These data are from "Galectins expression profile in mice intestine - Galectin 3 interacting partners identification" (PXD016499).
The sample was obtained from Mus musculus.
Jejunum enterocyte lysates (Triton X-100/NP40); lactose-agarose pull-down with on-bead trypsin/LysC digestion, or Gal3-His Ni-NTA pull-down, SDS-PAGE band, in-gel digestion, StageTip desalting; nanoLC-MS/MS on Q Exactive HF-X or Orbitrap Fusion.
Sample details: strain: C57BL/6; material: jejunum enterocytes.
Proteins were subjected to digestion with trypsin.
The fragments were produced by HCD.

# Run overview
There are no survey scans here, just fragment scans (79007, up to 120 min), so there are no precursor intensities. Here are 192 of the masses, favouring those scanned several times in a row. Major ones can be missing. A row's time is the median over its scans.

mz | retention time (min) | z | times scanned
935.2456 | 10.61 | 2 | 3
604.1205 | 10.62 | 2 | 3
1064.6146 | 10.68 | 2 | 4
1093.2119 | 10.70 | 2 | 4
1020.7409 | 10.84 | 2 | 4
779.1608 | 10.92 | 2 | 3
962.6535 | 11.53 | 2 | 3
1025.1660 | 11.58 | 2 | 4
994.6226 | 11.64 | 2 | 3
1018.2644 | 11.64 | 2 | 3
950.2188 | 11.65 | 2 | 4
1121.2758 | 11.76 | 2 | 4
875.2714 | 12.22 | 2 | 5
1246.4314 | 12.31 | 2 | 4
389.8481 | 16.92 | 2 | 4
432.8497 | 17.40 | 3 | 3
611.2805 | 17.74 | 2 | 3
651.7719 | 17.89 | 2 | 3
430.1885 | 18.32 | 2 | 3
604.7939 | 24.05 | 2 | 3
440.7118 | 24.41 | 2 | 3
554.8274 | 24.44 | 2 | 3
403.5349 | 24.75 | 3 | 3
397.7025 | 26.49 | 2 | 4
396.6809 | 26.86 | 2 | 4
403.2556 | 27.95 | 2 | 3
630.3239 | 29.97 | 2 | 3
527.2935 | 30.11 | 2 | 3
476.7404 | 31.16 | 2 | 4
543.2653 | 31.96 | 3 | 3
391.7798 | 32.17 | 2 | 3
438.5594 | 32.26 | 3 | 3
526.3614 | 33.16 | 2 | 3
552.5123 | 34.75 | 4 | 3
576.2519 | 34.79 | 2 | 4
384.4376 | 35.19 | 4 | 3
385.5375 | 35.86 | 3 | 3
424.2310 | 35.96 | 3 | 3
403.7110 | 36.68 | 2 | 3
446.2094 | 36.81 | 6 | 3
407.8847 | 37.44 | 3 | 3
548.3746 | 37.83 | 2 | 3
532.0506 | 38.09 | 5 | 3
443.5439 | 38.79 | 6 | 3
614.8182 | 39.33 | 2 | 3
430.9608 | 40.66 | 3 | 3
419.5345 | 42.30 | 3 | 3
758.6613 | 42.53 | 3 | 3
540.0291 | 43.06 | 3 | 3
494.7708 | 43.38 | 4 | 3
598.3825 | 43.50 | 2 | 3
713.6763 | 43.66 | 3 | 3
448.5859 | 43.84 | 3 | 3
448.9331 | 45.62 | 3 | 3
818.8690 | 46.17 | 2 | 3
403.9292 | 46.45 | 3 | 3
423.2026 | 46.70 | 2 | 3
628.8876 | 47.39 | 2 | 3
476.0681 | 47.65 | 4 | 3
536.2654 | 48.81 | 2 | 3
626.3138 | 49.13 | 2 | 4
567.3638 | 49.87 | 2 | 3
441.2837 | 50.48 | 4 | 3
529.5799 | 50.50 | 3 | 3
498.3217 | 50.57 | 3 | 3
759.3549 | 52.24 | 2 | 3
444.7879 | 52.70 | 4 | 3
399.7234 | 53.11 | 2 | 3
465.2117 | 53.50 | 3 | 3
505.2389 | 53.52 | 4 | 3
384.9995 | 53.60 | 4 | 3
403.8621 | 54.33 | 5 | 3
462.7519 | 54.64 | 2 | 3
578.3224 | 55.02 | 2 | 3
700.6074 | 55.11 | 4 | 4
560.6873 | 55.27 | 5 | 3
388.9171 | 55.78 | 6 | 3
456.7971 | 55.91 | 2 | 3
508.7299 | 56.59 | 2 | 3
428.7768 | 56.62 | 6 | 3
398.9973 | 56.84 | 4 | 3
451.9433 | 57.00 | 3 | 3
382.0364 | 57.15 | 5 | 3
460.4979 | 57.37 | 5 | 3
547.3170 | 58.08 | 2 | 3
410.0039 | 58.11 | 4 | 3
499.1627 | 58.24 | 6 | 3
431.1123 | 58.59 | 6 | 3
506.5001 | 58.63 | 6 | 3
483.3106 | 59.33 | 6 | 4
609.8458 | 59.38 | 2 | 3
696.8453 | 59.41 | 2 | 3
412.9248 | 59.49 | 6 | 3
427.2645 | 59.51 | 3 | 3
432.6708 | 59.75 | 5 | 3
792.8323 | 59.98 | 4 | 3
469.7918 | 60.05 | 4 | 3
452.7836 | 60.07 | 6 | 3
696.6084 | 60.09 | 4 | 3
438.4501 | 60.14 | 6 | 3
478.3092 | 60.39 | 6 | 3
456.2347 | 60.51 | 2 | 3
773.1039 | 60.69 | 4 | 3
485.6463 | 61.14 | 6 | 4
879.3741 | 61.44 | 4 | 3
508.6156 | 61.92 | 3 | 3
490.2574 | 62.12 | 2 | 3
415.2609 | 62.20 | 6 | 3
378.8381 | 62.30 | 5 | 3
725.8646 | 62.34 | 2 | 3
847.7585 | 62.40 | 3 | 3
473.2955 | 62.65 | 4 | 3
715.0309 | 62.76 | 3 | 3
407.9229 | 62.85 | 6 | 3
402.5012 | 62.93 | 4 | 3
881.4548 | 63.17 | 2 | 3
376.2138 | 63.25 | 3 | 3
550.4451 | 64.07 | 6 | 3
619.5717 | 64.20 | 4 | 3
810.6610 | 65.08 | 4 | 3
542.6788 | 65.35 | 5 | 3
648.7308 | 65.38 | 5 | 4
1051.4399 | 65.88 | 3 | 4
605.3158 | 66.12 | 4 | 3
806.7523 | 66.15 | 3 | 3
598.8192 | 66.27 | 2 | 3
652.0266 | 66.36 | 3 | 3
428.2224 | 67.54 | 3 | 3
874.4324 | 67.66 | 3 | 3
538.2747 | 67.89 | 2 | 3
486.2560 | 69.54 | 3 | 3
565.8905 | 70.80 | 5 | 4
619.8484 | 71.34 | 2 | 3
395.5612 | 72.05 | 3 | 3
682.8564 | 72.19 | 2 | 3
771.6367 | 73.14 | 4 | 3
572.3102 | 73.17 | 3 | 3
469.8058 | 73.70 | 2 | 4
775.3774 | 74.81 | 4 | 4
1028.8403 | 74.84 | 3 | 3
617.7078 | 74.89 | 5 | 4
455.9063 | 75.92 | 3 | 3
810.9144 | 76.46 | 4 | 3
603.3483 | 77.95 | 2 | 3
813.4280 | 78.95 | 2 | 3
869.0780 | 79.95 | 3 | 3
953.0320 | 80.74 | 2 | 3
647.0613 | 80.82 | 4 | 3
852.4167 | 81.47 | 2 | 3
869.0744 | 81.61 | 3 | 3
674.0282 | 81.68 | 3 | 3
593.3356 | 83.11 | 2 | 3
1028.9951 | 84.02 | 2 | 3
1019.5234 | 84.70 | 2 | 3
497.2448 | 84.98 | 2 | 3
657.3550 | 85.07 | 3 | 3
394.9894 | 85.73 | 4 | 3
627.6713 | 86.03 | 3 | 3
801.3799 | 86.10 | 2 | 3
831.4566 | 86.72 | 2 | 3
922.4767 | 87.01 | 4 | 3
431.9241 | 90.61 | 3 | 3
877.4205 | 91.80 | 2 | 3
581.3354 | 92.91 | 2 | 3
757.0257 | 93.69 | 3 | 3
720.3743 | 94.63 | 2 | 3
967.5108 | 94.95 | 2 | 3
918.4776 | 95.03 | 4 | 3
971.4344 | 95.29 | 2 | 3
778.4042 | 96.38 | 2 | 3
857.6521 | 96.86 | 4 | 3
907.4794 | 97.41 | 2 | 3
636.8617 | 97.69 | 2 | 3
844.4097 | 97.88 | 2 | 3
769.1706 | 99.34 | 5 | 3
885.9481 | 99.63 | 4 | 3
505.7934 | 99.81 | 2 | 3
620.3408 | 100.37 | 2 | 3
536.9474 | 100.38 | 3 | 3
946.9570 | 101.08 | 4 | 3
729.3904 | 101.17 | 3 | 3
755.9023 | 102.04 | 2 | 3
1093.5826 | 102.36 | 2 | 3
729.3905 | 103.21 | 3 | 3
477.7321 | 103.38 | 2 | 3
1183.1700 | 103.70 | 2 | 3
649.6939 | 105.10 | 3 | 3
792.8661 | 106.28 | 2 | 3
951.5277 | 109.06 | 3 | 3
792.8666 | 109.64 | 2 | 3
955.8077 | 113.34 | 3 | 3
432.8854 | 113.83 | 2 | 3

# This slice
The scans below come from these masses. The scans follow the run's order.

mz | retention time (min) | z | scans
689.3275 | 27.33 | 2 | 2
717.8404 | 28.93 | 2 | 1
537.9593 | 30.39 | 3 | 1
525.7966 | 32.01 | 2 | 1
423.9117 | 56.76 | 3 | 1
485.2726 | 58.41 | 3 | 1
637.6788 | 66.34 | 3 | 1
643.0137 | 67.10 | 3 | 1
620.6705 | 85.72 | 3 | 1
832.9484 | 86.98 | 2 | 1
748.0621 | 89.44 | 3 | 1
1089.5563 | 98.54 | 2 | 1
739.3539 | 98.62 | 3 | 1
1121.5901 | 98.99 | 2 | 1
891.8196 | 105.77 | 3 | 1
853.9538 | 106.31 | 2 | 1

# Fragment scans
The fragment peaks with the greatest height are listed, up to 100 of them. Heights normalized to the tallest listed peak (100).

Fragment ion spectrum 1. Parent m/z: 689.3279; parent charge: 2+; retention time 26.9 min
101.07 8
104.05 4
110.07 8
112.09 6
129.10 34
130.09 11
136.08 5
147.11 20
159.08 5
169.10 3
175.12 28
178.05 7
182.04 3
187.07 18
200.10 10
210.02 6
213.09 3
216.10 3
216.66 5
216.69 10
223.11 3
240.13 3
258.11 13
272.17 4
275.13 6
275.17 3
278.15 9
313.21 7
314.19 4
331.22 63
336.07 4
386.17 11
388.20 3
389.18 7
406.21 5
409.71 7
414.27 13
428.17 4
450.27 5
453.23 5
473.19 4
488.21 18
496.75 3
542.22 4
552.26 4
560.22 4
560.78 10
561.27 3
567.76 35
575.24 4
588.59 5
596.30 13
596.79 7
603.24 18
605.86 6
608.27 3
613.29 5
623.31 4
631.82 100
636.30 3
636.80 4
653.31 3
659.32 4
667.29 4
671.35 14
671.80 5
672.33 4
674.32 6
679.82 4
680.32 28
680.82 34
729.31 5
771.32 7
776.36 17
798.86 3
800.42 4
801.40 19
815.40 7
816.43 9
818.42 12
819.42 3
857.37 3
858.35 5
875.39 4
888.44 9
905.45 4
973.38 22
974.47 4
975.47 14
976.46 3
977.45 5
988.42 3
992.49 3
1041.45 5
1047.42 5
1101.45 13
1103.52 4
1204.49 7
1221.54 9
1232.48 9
Putative IDs:
1. DAAQSSPAFGDRR (99%)
Peak assignments:
631.82 y(12)++
331.22 y(2)
680.82 p-NH3++
680.32 p-H2O++
175.12 y(1)
801.40 y(7)-NH3
488.21 PAFGD internal
187.07 b(2)
975.47 y(9)-NH3
258.11 b(3)
596.30 y(11)++
818.42 y(7)
386.17 b(4)
200.10 AQ internal
560.78 y(10)++
888.44 y(8)-NH3
101.07 immonium Q
409.71 y(7)++
313.21 y(2)-H2O
112.09 immonium R-NH3
858.35 b(9)-NH3
453.23 y(8)++
159.08 a(2)
1047.42 b(11)
542.22 b(6)-H2O
623.31 y(12)-NH3++
1103.52 y(10)-NH3
560.22 b(6)
552.26 y(10)-NH3++
875.39 b(9)
974.47 y(9)-H2O
473.19 b(5)
800.42 y(7)-H2O
905.45 y(8)
314.19 y(2)-NH3
216.10 QS internal
169.10 PA internal
496.75 y(9)++
857.37 b(9)-H2O
992.49 y(9)

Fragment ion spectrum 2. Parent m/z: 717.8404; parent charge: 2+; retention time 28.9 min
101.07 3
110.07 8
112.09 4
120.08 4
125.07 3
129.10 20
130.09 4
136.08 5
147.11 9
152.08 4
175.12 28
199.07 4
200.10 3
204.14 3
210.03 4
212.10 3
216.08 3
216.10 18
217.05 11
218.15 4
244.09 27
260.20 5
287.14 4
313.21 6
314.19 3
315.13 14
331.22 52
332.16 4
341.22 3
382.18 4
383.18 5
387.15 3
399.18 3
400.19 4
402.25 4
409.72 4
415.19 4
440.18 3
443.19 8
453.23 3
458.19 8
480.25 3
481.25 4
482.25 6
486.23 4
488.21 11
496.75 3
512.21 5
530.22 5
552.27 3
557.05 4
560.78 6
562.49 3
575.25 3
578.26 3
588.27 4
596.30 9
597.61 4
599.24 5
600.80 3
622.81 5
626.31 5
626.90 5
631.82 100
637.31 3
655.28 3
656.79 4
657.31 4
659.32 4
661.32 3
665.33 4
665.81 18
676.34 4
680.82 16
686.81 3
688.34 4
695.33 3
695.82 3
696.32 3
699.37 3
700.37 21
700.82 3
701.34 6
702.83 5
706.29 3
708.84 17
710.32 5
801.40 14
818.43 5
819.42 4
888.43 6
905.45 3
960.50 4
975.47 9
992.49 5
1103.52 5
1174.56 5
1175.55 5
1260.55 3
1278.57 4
Against scan 1, the neutral mass is about 57.03 Da heavier. Shared peaks include scan 1's y(7)++, y(8), y(8)++, y(9), y(9)++, y(10)++, y(11)++ and y(12)++. Shifted by that mass: scan 1's b(2) to 244.09, b(3) to 315.13, b(4) to 443.19, b(5) to 530.22.
Putative IDs:
1. [Carbamidomethyl]-DAAQSSPAFGDRR (55%)
2. D[Carbamidomethyl]AAQSSPAFGDRR (35%)
Peak assignments for the first candidate:
631.82 y(12)++
331.22 y(2)
175.12 y(1)
244.09 b(2)
216.10 a(2)
708.84 p-H2O++
315.13 b(3)
801.40 y(7)-NH3
488.21 PAFGD internal
975.47 y(9)-NH3
596.30 y(11)++
443.19 b(4)
313.21 y(2)-H2O
888.43 y(8)-NH3
560.78 y(10)++
992.49 y(9)
599.24 b(6)-H2O
622.81 y(12)-H2O++
1103.52 y(10)-NH3
818.43 y(7)
512.21 b(5)-H2O
1174.56 y(11)-NH3
530.22 b(5)
287.14 a(3)
415.19 a(4)
409.72 y(7)++
112.09 immonium R-NH3
120.08 immonium F
486.23 y(4)-NH3
552.27 y(10)-NH3++
496.75 y(9)++
101.07 immonium Q
1260.55 b(12)
200.10 AQ internal
905.45 y(8)
453.23 y(8)++
314.19 y(2)-NH3

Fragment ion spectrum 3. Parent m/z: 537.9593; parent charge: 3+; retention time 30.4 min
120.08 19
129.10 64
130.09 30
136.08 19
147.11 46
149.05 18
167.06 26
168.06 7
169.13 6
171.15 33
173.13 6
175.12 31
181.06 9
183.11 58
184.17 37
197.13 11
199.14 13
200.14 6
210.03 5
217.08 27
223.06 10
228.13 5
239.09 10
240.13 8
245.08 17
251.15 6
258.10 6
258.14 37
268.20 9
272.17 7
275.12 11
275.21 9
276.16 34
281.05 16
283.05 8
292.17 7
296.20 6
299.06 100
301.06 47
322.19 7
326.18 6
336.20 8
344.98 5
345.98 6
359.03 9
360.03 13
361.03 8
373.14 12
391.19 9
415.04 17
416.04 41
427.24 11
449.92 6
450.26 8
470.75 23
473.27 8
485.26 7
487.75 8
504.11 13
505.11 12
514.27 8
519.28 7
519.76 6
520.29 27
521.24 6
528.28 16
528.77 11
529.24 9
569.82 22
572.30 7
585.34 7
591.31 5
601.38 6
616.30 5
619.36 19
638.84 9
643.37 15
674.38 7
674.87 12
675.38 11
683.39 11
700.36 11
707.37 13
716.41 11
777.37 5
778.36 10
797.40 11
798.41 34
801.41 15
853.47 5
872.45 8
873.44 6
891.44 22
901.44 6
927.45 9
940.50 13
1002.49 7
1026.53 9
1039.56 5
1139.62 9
Putative IDs:
1. VVHHLGPATDFYKK (99%)
Peak assignments:
129.10 y(1)-H2O
147.11 y(1)
171.15 a(2)
130.09 y(1)-NH3
120.08 immonium F
136.08 immonium Y
643.37 b(6)
801.41 y(6)
707.37 y(12)++
199.14 b(2)
700.36 y(5)
638.84 y(11)++
1139.62 y(10)
275.21 y(2)
1026.53 y(9)
872.45 y(7)
514.27 b(10)++
336.20 b(3)
585.34 y(4)
485.26 y(8)++
322.19 b(6)++

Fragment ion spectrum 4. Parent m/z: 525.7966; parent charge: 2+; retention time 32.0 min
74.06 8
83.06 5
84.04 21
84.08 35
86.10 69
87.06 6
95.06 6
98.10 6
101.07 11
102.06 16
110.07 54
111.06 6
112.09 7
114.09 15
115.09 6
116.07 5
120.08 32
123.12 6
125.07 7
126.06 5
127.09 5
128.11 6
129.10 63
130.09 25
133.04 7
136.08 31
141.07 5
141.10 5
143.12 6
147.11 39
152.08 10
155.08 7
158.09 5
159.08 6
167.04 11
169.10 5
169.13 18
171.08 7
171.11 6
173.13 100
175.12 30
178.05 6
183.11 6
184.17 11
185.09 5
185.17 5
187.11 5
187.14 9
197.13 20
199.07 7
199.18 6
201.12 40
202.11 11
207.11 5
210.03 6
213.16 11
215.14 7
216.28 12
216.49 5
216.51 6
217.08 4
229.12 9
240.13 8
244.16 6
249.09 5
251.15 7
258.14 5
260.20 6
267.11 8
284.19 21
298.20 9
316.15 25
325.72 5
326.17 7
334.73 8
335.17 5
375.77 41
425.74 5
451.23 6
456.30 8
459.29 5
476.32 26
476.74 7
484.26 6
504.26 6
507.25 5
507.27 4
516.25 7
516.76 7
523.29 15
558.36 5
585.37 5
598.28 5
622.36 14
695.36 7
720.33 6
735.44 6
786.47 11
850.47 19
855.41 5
Putative IDs:
1. SLDLVTM[Oxidation]KK (99%)
Peak assignments:
173.13 a(2)
86.10 immonium L/I
129.10 y(1)-H2O
201.12 b(2)
147.11 y(1)
84.08 immonium K-NH3
130.09 y(1)-NH3
316.15 b(3)
850.47 y(7)
523.29 y(4)
622.36 y(5)
786.47 y(7)-CH4SO
74.06 immonium T
735.44 y(6)
183.11 b(2)-H2O
425.74 y(7)++
558.36 y(5)-CH4SO
459.29 y(4)-CH4SO

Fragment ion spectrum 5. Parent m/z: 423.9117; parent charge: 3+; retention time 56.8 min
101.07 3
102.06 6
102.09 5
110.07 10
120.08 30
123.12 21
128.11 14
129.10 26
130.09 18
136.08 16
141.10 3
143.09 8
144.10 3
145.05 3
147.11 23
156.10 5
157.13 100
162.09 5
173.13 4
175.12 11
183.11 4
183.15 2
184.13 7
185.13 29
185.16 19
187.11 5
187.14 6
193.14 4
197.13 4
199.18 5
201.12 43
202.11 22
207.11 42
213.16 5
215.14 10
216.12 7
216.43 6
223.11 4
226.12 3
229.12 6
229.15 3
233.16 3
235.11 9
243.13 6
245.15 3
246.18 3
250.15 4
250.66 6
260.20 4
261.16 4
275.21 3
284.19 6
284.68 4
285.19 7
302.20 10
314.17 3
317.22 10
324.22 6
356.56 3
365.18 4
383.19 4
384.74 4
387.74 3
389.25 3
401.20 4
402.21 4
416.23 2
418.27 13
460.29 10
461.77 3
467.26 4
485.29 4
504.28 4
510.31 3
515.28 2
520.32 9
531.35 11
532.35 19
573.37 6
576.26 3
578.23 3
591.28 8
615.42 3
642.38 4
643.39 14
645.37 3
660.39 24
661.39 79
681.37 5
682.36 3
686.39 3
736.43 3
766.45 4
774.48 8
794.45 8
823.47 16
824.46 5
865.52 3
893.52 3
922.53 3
Putative IDs:
1. SFLVSYIANKK (99%)
Peak assignments:
207.11 a(2)
120.08 immonium F
129.10 y(1)-H2O
147.11 y(1)
130.09 y(1)-NH3
136.08 immonium Y
823.47 y(7)
460.29 y(4)
235.11 b(2)
573.37 y(5)
461.77 y(8)++
389.25 y(3)
922.53 y(8)
736.43 y(6)
275.21 y(2)
Probably co-isolated: ALELTGLK [z=2] - b(2) 185.13, y(2) 260.20, b(3) 314.17, y(3) 317.22, y(4) 418.27, y(5) 531.35, y(6) 660.39

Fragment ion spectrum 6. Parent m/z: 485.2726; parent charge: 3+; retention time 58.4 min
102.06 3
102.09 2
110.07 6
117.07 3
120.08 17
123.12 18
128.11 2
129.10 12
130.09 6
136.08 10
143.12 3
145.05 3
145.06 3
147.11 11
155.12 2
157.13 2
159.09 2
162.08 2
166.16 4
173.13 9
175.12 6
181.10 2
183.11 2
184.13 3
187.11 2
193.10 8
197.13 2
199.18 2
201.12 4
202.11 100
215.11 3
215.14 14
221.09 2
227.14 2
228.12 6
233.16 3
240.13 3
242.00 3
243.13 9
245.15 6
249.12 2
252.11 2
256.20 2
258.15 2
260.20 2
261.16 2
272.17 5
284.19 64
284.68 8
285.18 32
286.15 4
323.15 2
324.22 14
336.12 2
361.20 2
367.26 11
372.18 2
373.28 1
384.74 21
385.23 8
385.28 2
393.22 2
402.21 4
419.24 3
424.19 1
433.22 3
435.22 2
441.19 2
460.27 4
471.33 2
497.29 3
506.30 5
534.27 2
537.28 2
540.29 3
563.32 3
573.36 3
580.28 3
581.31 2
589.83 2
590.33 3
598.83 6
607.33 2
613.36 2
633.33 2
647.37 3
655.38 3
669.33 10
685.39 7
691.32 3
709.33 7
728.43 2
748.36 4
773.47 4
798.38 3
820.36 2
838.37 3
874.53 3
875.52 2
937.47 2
Putative IDs:
1. GSLANHTSIAELIK (90%)
Peak assignments:
129.10 y(1)-H2O
147.11 y(1)
130.09 y(1)-NH3
598.83 y(11)++
110.07 immonium H
506.30 y(9)++
773.47 y(7)
580.28 b(6)
145.06 b(2)
655.38 y(12)++
573.36 y(5)
240.13 b(3)-H2O
117.07 a(2)
874.53 y(8)
497.29 y(9)-H2O++
590.33 y(11)-NH3++
563.32 y(10)++
102.06 immonium E
260.20 y(2)
589.83 y(11)-H2O++
258.15 b(3)
373.28 y(3)
Probably co-isolated: GYDVDFPR [z=2] - y(1) 175.12, b(2) 221.09, y(2) 272.17, b(3) 336.12, y(3) 419.24, y(4) 534.27, y(5) 633.33, y(6) 748.36

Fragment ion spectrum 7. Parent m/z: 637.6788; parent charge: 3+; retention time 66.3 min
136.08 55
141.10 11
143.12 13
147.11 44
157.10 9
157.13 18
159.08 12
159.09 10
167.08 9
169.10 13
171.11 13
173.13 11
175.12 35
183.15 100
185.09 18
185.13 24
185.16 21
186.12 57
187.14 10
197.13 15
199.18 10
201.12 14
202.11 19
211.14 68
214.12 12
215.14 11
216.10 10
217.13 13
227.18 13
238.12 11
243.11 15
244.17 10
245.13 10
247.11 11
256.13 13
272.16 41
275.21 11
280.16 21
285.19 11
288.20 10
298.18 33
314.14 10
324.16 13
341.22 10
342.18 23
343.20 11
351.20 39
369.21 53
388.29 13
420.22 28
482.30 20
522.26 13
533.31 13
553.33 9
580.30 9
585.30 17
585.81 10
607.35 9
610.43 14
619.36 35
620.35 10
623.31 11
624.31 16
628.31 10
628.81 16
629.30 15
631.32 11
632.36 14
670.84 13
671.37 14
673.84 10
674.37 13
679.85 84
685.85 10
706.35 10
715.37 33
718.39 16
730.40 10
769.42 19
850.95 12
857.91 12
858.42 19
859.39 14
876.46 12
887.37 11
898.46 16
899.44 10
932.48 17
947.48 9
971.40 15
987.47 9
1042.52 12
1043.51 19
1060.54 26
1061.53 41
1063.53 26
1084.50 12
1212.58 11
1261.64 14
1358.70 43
Putative IDs:
1. [Delta:H(2)C(2)]-LASALAPSIYEHEDIKK (90%)
Peak assignments:
183.15 a(2)
679.85 y(11)++
211.14 b(2)
136.08 immonium Y
369.21 b(4)
147.11 y(1)
1358.70 y(11)
272.16 SAL internal
1061.53 y(8)
351.20 b(4)-H2O
298.18 b(3)
715.37 y(12)++
185.13 AL internal
280.16 b(3)-H2O
482.30 b(5)
769.42 y(6)
1043.51 y(8)-H2O
185.09 PS internal
157.13 AL-CO internal
898.46 y(7)
201.12 SI internal
1261.64 y(10)
632.36 y(5)
522.26 y(8)-H2O++
169.10 AP internal
388.29 y(3)
670.84 y(11)-H2O++
256.13 APS internal
850.95 y(15)++
159.08 AS internal
141.10 AP-CO internal
275.21 y(2)
173.13 SI-CO internal
343.20 ASAL internal
238.12 APS-H2O internal
631.32 y(10)++
341.22 a(4)
157.10 PS-CO internal
167.08 PS-H2O internal

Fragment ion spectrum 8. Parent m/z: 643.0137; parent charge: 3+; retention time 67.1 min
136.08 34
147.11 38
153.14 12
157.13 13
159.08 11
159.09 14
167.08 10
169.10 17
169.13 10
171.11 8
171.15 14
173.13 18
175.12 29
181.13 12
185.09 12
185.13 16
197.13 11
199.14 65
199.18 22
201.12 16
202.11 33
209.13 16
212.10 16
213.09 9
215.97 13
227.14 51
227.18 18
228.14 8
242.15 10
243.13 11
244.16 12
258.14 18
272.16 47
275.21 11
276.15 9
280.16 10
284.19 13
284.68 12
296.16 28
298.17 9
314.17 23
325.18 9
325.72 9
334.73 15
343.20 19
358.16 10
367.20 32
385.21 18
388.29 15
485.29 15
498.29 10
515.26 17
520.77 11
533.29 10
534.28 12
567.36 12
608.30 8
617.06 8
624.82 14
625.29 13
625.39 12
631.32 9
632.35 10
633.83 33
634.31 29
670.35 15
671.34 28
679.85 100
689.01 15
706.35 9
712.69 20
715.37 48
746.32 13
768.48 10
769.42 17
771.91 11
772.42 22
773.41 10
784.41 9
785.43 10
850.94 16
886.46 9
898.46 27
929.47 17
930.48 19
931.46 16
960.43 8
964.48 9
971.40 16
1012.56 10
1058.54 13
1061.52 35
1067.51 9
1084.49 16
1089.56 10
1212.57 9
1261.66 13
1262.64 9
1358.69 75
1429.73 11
Against scan 7, the neutral mass is about 16.00 Da heavier. Recurring here: that scan's y(6), y(7), y(8), y(10)++, y(11), y(11)++, y(12)++ and y(15)++.
Putative IDs:
1. [Acetyl]-LASALAPSIYEHEDIKK (85%)
Peak assignments:
679.85 y(11)++
1358.69 y(11)
199.14 a(2)
227.14 b(2)
715.37 y(12)++
272.16 SAL internal
147.11 y(1)
1061.52 y(8)
136.08 immonium Y
367.20 b(4)-H2O
296.16 b(3)-H2O
671.34 y(11)-NH3++
898.46 y(7)
314.17 b(3)
343.20 ASAL internal
385.21 b(4)
173.13 SI-CO internal
769.42 y(6)
169.10 AP internal
185.13 AL internal
850.94 y(15)++
201.12 SI internal
209.13 b(2)-H2O
388.29 y(3)
157.13 AL-CO internal
185.09 PS internal
1429.73 y(12)
275.21 y(2)
159.08 AS internal
771.91 y(13)++
280.16 PSI-H2O internal
358.16 EDI internal
167.08 PS-H2O internal
498.29 b(5)
886.46 y(16)++
298.17 PSI internal
631.32 y(10)++

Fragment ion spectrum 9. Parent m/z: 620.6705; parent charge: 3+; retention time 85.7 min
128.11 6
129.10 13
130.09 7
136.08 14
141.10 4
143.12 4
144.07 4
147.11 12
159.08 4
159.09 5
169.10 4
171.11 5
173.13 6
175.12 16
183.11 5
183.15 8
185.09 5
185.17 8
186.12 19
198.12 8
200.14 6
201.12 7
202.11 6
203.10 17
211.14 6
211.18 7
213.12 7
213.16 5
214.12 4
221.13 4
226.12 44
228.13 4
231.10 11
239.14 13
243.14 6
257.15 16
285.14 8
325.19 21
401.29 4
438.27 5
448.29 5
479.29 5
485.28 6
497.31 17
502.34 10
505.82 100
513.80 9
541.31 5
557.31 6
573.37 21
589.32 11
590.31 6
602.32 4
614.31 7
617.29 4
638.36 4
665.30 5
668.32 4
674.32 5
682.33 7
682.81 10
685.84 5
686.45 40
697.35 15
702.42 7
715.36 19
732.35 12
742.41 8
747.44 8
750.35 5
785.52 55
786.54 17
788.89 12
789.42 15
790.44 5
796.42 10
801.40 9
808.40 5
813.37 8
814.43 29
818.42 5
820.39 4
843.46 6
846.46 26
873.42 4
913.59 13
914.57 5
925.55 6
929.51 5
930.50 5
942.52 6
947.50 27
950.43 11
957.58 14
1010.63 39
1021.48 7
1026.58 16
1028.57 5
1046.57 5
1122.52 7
Putative IDs:
1. KENIETVVTGSLDDLVK (99%)
Peak assignments:
814.43 b(7)
947.50 y(9)
846.46 y(8)
715.36 b(6)
697.35 b(6)-H2O
129.10 y(1)-H2O
147.11 y(1)
589.32 y(5)
796.42 b(7)-H2O
130.09 y(1)-NH3
614.31 b(5)
243.14 b(4)++
1046.57 y(10)
1028.57 y(10)-H2O
930.50 p++
Probably co-isolated: TEPQVLATLLR [z=2] - y(1) 175.12, b(2) 231.10, y(3) 401.29, y(4) 502.34, y(5) 573.37, y(6) 686.45, y(7) 785.52, y(9) 1010.63

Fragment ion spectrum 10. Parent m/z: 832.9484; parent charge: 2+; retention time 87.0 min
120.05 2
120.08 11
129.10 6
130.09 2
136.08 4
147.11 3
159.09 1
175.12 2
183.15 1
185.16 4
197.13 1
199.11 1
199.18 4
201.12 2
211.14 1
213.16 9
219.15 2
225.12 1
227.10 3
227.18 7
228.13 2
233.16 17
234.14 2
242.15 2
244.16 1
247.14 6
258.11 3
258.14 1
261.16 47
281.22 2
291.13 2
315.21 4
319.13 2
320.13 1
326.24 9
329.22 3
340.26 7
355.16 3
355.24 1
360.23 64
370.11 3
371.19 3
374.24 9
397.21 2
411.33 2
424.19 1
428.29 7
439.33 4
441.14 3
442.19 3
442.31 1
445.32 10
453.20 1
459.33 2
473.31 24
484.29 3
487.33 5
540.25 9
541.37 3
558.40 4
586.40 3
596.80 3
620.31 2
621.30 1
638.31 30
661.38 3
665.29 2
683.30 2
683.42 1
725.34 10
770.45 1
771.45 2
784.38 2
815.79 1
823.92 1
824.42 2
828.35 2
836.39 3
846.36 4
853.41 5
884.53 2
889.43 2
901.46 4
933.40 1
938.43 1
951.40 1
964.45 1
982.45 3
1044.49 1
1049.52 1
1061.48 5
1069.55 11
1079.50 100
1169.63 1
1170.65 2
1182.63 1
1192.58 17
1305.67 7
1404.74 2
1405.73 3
Putative IDs:
1. LFVLLPEQSPGSYSK (99%)
Peak assignments:
1079.50 y(10)
360.23 b(3)
261.16 b(2)
638.31 y(6)
473.31 b(4)
233.16 a(2)
1192.58 y(11)
120.08 immonium F
445.32 a(4)
725.34 y(7)
213.16 VL internal
540.25 y(10)++
326.24 VLL internal
1305.67 y(12)
227.18 LL internal
129.10 y(1)-H2O
247.14 FV internal
1061.48 y(10)-H2O
853.41 y(8)
558.40 a(5)
185.16 VL-CO internal
136.08 immonium Y
199.18 LL-CO internal
836.39 y(8)-NH3
982.45 y(9)
227.10 PE internal
586.40 b(5)
355.16 PEQ internal
147.11 y(1)
596.80 y(11)++
442.19 PEQS internal
258.11 EQ internal
219.15 FV-CO internal
1404.74 y(13)
234.14 y(2)
130.09 y(1)-NH3
397.21 y(3)
211.14 LP internal
199.11 PE-CO internal
183.15 LP-CO internal

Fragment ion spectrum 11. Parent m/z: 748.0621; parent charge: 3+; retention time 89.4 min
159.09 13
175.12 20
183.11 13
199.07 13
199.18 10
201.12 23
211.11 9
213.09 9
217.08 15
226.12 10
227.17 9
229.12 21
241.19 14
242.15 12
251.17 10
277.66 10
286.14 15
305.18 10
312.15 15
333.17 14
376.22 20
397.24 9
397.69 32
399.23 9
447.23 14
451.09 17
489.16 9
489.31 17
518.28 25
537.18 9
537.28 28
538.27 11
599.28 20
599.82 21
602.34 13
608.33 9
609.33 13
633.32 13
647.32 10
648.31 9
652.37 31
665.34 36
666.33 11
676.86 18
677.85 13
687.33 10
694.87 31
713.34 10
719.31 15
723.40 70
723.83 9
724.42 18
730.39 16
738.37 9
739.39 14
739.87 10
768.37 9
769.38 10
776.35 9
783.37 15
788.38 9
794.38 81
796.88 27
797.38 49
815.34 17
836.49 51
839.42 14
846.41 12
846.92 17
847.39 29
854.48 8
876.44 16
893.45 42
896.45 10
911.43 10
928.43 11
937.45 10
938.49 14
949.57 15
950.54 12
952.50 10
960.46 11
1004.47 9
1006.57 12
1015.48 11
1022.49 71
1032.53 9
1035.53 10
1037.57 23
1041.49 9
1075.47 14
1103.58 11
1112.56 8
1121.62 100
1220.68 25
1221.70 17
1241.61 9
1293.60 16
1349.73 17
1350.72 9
Putative IDs:
1. HTLGQQEVEVDGLIAYIAGTK (99%)
Peak assignments:
1121.62 y(11)
794.38 b(7)
1022.49 b(9)
723.40 y(7)
836.49 y(8)
893.45 b(8)
665.34 b(6)
397.69 b(7)++
652.37 y(6)
537.28 b(5)
1220.68 y(12)
201.12 EV-CO internal
229.12 EV internal
376.22 y(4)
1349.73 y(13)
489.31 y(5)
1293.60 b(12)
286.14 DGL internal
949.57 y(9)
333.17 b(6)++
447.23 b(8)++
602.34 y(12)-NH3++
242.15 IAG internal
305.18 y(3)
199.18 LI-CO internal
1004.47 b(9)-H2O
227.17 LI internal
648.31 b(6)-NH3
399.23 DGLI internal
211.11 EV-H2O internal

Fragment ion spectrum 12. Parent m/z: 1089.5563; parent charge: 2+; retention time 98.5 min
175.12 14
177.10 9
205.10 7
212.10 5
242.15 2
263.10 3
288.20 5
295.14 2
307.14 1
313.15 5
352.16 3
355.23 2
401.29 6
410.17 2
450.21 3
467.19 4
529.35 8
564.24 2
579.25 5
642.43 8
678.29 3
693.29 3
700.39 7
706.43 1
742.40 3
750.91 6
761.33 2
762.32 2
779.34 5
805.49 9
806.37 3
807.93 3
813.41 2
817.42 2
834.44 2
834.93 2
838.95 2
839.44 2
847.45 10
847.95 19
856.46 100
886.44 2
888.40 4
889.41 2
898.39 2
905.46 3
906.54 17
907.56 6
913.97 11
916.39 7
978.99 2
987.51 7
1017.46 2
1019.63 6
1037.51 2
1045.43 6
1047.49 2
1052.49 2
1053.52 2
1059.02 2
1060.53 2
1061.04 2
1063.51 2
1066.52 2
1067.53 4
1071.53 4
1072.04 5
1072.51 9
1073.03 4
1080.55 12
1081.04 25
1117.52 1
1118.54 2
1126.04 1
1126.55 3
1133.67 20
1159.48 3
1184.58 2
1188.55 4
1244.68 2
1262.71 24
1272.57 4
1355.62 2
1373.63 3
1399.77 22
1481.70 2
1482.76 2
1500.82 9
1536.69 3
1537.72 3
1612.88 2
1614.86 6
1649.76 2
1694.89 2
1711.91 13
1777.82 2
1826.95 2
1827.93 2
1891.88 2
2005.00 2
Putative IDs:
1. GFFDPNTHENLTYLQLLR (99%)
Peak assignments:
856.46 y(14)++
1081.04 p-NH3++
1262.71 y(10)
1399.77 y(11)
1133.67 y(9)
847.95 y(14)-NH3++
906.54 y(7)
175.12 y(1)
1711.91 y(14)
1080.55 p-H2O++
913.97 y(15)++
847.45 y(14)-H2O++
1500.82 y(12)
177.10 a(2)
805.49 y(6)
642.43 y(5)
529.35 y(4)
205.10 b(2)
916.39 b(8)
987.51 y(16)++
700.39 y(11)++
1045.43 b(9)
1019.63 y(8)
401.29 y(3)
750.91 y(12)++
1614.86 y(13)
779.34 b(7)
313.15 PNT internal
212.10 PN internal
288.20 y(2)
579.25 PNTHE internal
467.19 b(4)
1272.57 b(11)
888.40 a(8)
450.21 PNTH internal
905.46 y(15)-NH3++
1159.48 b(10)
807.93 y(13)++
352.16 b(3)
693.29 PNTHEN internal
742.40 y(12)-NH3++
1536.69 b(13)
678.29 b(6)
263.10 FD internal
1826.95 y(15)
1649.76 b(14)
1061.04 y(17)++
898.39 b(8)-H2O
564.24 b(5)
1355.62 b(12)-H2O
410.17 FFD internal
889.41 b(15)++
762.32 b(7)-NH3
1777.82 b(15)
761.33 b(7)-H2O
978.99 y(16)-NH3++
1694.89 y(14)-NH3
355.23 LQL internal
295.14 PNT-H2O internal
1244.68 y(10)-H2O

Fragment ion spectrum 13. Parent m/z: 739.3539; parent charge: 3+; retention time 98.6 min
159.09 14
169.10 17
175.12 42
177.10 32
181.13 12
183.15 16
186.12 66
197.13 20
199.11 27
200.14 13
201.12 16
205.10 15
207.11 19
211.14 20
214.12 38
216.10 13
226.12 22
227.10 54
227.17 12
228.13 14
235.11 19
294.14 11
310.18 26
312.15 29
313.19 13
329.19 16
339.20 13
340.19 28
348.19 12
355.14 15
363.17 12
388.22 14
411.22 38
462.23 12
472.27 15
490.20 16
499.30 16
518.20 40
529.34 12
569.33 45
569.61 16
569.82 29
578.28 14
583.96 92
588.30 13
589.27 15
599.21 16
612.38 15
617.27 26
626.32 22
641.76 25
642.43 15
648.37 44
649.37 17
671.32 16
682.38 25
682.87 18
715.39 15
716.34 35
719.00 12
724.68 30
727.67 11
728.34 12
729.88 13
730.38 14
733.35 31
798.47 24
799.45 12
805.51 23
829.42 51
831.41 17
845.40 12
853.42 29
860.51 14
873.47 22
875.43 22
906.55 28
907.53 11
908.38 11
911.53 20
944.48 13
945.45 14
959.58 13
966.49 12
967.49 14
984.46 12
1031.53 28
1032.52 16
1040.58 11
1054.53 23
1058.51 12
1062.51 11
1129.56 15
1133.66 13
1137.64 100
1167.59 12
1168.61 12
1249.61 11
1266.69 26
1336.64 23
Putative IDs:
1. GFFDPNTHENLTYLQLLR plus a calcium ion in place of two protons (+37.947 Da), site not determined (40%)
Peak assignments:
175.12 y(1)
177.10 a(2)
733.35 p-H2O+++
906.55 y(7)
875.43 y(14)++
599.21 b(10)++
671.32 y(16)+++
642.43 y(5)
205.10 b(2)
1133.66 y(9)
529.34 y(4)
908.38 b(15)++

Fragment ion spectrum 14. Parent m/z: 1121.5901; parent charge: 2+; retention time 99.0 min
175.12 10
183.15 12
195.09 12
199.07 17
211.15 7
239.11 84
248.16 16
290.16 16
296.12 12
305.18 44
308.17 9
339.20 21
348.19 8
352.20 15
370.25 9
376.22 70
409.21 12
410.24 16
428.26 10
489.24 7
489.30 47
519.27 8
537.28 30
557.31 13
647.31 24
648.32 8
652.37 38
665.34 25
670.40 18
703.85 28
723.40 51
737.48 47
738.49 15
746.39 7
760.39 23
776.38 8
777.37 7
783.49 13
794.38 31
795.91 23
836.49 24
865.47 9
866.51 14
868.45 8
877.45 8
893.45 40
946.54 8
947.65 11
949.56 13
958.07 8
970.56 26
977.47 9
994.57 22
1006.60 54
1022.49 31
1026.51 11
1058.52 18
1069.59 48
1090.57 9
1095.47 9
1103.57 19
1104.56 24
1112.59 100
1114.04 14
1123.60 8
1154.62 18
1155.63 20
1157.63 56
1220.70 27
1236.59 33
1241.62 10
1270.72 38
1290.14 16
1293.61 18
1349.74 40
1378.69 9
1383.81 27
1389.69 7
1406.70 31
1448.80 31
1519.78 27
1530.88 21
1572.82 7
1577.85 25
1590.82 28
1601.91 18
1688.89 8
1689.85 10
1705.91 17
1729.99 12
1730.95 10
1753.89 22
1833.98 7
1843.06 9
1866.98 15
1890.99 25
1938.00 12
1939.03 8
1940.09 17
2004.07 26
Same neutral mass as scan 11, in a different charge state, but 10 min later. Shared peaks include scan 11's y(3), y(4), y(5), y(6), y(7), y(8), y(12) and y(13).
Putative IDs:
1. HTLGQQEVEVDGLIAYIAGTK (99%)
Peak assignments:
1112.59 p-H2O++
239.11 b(2)
376.22 y(4)
1006.60 y(10)
723.40 y(7)
489.30 y(5)
305.18 y(3)
893.45 b(8)
1349.74 y(13)
652.37 y(6)
1236.59 b(11)
1406.70 b(13)
794.38 b(7)
1022.49 b(9)
1448.80 y(14)
537.28 b(5)
1590.82 b(15)
703.85 b(13)++
1519.78 b(14)
1220.70 y(12)
2004.07 y(19)
1577.85 y(15)
1890.99 y(18)
665.34 b(6)
647.31 b(12)++
836.49 y(8)
760.39 b(14)++
795.91 b(15)++
1753.89 b(16)
1293.61 b(12)
1705.91 y(16)
248.16 y(2)
352.20 b(3)
1938.00 b(18)
1688.89 y(16)-NH3
348.19 IAY internal
868.45 b(16)-H2O++
776.38 b(7)-H2O
519.27 b(5)-H2O
877.45 b(16)++
1833.98 y(17)

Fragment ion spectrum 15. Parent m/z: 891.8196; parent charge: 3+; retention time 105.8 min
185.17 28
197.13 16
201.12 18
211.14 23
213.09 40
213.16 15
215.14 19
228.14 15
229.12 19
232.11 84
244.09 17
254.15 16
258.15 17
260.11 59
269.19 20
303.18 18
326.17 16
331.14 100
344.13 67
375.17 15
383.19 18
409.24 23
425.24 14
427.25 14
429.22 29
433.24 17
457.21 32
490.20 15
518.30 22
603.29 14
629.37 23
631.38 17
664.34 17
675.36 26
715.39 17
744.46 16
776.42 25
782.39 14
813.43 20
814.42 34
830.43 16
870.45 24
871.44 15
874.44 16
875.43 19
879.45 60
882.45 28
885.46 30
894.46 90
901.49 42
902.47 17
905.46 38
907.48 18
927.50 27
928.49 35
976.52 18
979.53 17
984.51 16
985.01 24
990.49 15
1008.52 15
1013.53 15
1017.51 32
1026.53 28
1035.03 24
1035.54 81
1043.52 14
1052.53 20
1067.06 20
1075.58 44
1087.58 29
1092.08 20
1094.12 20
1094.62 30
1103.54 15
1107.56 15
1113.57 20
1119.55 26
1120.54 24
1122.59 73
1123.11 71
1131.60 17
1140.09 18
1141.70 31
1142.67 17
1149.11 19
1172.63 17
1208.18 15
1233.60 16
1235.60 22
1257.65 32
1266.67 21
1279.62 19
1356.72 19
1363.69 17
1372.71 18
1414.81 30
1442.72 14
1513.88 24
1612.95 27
Putative IDs:
1. C[Carbamidomethyl]VAVGPGGYTVVVC[Carbamidomethyl]IGQIVLLKDQK (90%)
Peak assignments:
331.14 b(3)
232.11 a(2)
260.11 b(2)
1141.70 y(10)
1414.81 y(12)
1094.62 y(20)++ iso1
1612.95 y(14)
1513.88 y(13)
518.30 y(4)
1094.12 y(20)++
258.15 y(2)-NH3
631.38 y(5)
744.46 y(6)
Probably co-isolated: SASYKPVFVTEITDDLHFYVQDVETGTQLEK [z=4] - y(6) 675.36, y(7) 776.42, y(8) 905.46, b(9) 979.53, y(10) 1119.55

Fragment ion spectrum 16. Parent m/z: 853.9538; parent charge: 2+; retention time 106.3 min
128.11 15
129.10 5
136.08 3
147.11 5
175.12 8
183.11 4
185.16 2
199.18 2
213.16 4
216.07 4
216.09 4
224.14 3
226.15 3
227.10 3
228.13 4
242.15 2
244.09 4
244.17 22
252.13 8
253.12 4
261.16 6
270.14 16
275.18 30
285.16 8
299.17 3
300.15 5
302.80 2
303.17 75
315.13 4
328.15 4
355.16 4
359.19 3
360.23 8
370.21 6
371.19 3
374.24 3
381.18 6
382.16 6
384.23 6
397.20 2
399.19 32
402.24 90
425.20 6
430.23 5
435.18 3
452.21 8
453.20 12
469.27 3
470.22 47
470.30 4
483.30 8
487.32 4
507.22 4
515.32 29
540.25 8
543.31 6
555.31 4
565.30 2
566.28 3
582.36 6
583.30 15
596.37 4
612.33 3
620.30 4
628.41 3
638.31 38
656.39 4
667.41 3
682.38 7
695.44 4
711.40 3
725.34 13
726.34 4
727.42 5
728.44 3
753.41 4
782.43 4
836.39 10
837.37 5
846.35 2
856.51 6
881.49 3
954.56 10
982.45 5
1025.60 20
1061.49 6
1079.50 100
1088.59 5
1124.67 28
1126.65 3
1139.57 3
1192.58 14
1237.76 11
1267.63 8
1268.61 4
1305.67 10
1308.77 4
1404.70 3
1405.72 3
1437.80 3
Relative to scan 10, the neutral mass is about 42.01 Da heavier. Recurring here: that scan's y(3), y(6), y(7), y(9), y(10), y(10)++, y(11) and y(12). Shifted by that mass: scan 10's b(2) to 303.17, b(3) to 402.24, b(4) to 515.32, b(5) to 628.41.
Putative IDs:
1. [Acetyl]-LFVLLPEQSPGSYSK (85%)
Peak assignments:
1079.50 y(10)
402.24 b(3)
303.17 b(2)
638.31 y(6)
275.18 a(2)
515.32 b(4)
128.11 a(1)
1192.58 y(11)
725.34 y(7)
1305.67 y(12)
540.25 y(10)++
285.16 b(2)-H2O
360.23 FVL internal
1061.49 y(10)-H2O
384.23 b(3)-H2O
982.45 y(9)
147.11 y(1)
129.10 y(1)-H2O
355.16 PEQ internal
620.30 y(6)-H2O
213.16 VL internal
136.08 immonium Y
628.41 b(5)
227.10 PE internal
374.24 a(3)
185.16 VL-CO internal
397.20 y(3)

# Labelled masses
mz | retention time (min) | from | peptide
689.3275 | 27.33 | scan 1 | DAAQSSPAFGDRR
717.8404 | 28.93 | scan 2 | [Carbamidomethyl]-DAAQSSPAFGDRR (site uncertain)
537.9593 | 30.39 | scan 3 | VVHHLGPATDFYKK
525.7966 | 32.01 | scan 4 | SLDLVTM[Oxidation]KK
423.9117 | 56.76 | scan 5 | SFLVSYIANKK
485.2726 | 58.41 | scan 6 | GSLANHTSIAELIK
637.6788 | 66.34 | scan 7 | [Delta:H(2)C(2)]-LASALAPSIYEHEDIKK
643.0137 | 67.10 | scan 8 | [Acetyl]-LASALAPSIYEHEDIKK
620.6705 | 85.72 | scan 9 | KENIETVVTGSLDDLVK
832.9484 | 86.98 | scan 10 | LFVLLPEQSPGSYSK
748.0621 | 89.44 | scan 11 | HTLGQQEVEVDGLIAYIAGTK
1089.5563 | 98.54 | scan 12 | GFFDPNTHENLTYLQLLR
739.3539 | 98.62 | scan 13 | GFFDPNTHENLTYLQLLR plus a calcium ion in place of two protons (+37.947 Da), site not determined (only a guess)
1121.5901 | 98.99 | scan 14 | HTLGQQEVEVDGLIAYIAGTK
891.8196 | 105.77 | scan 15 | C[Carbamidomethyl]VAVGPGGYTVVVC[Carbamidomethyl]IGQIVLLKDQK
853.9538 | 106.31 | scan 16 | [Acetyl]-LFVLLPEQSPGSYSK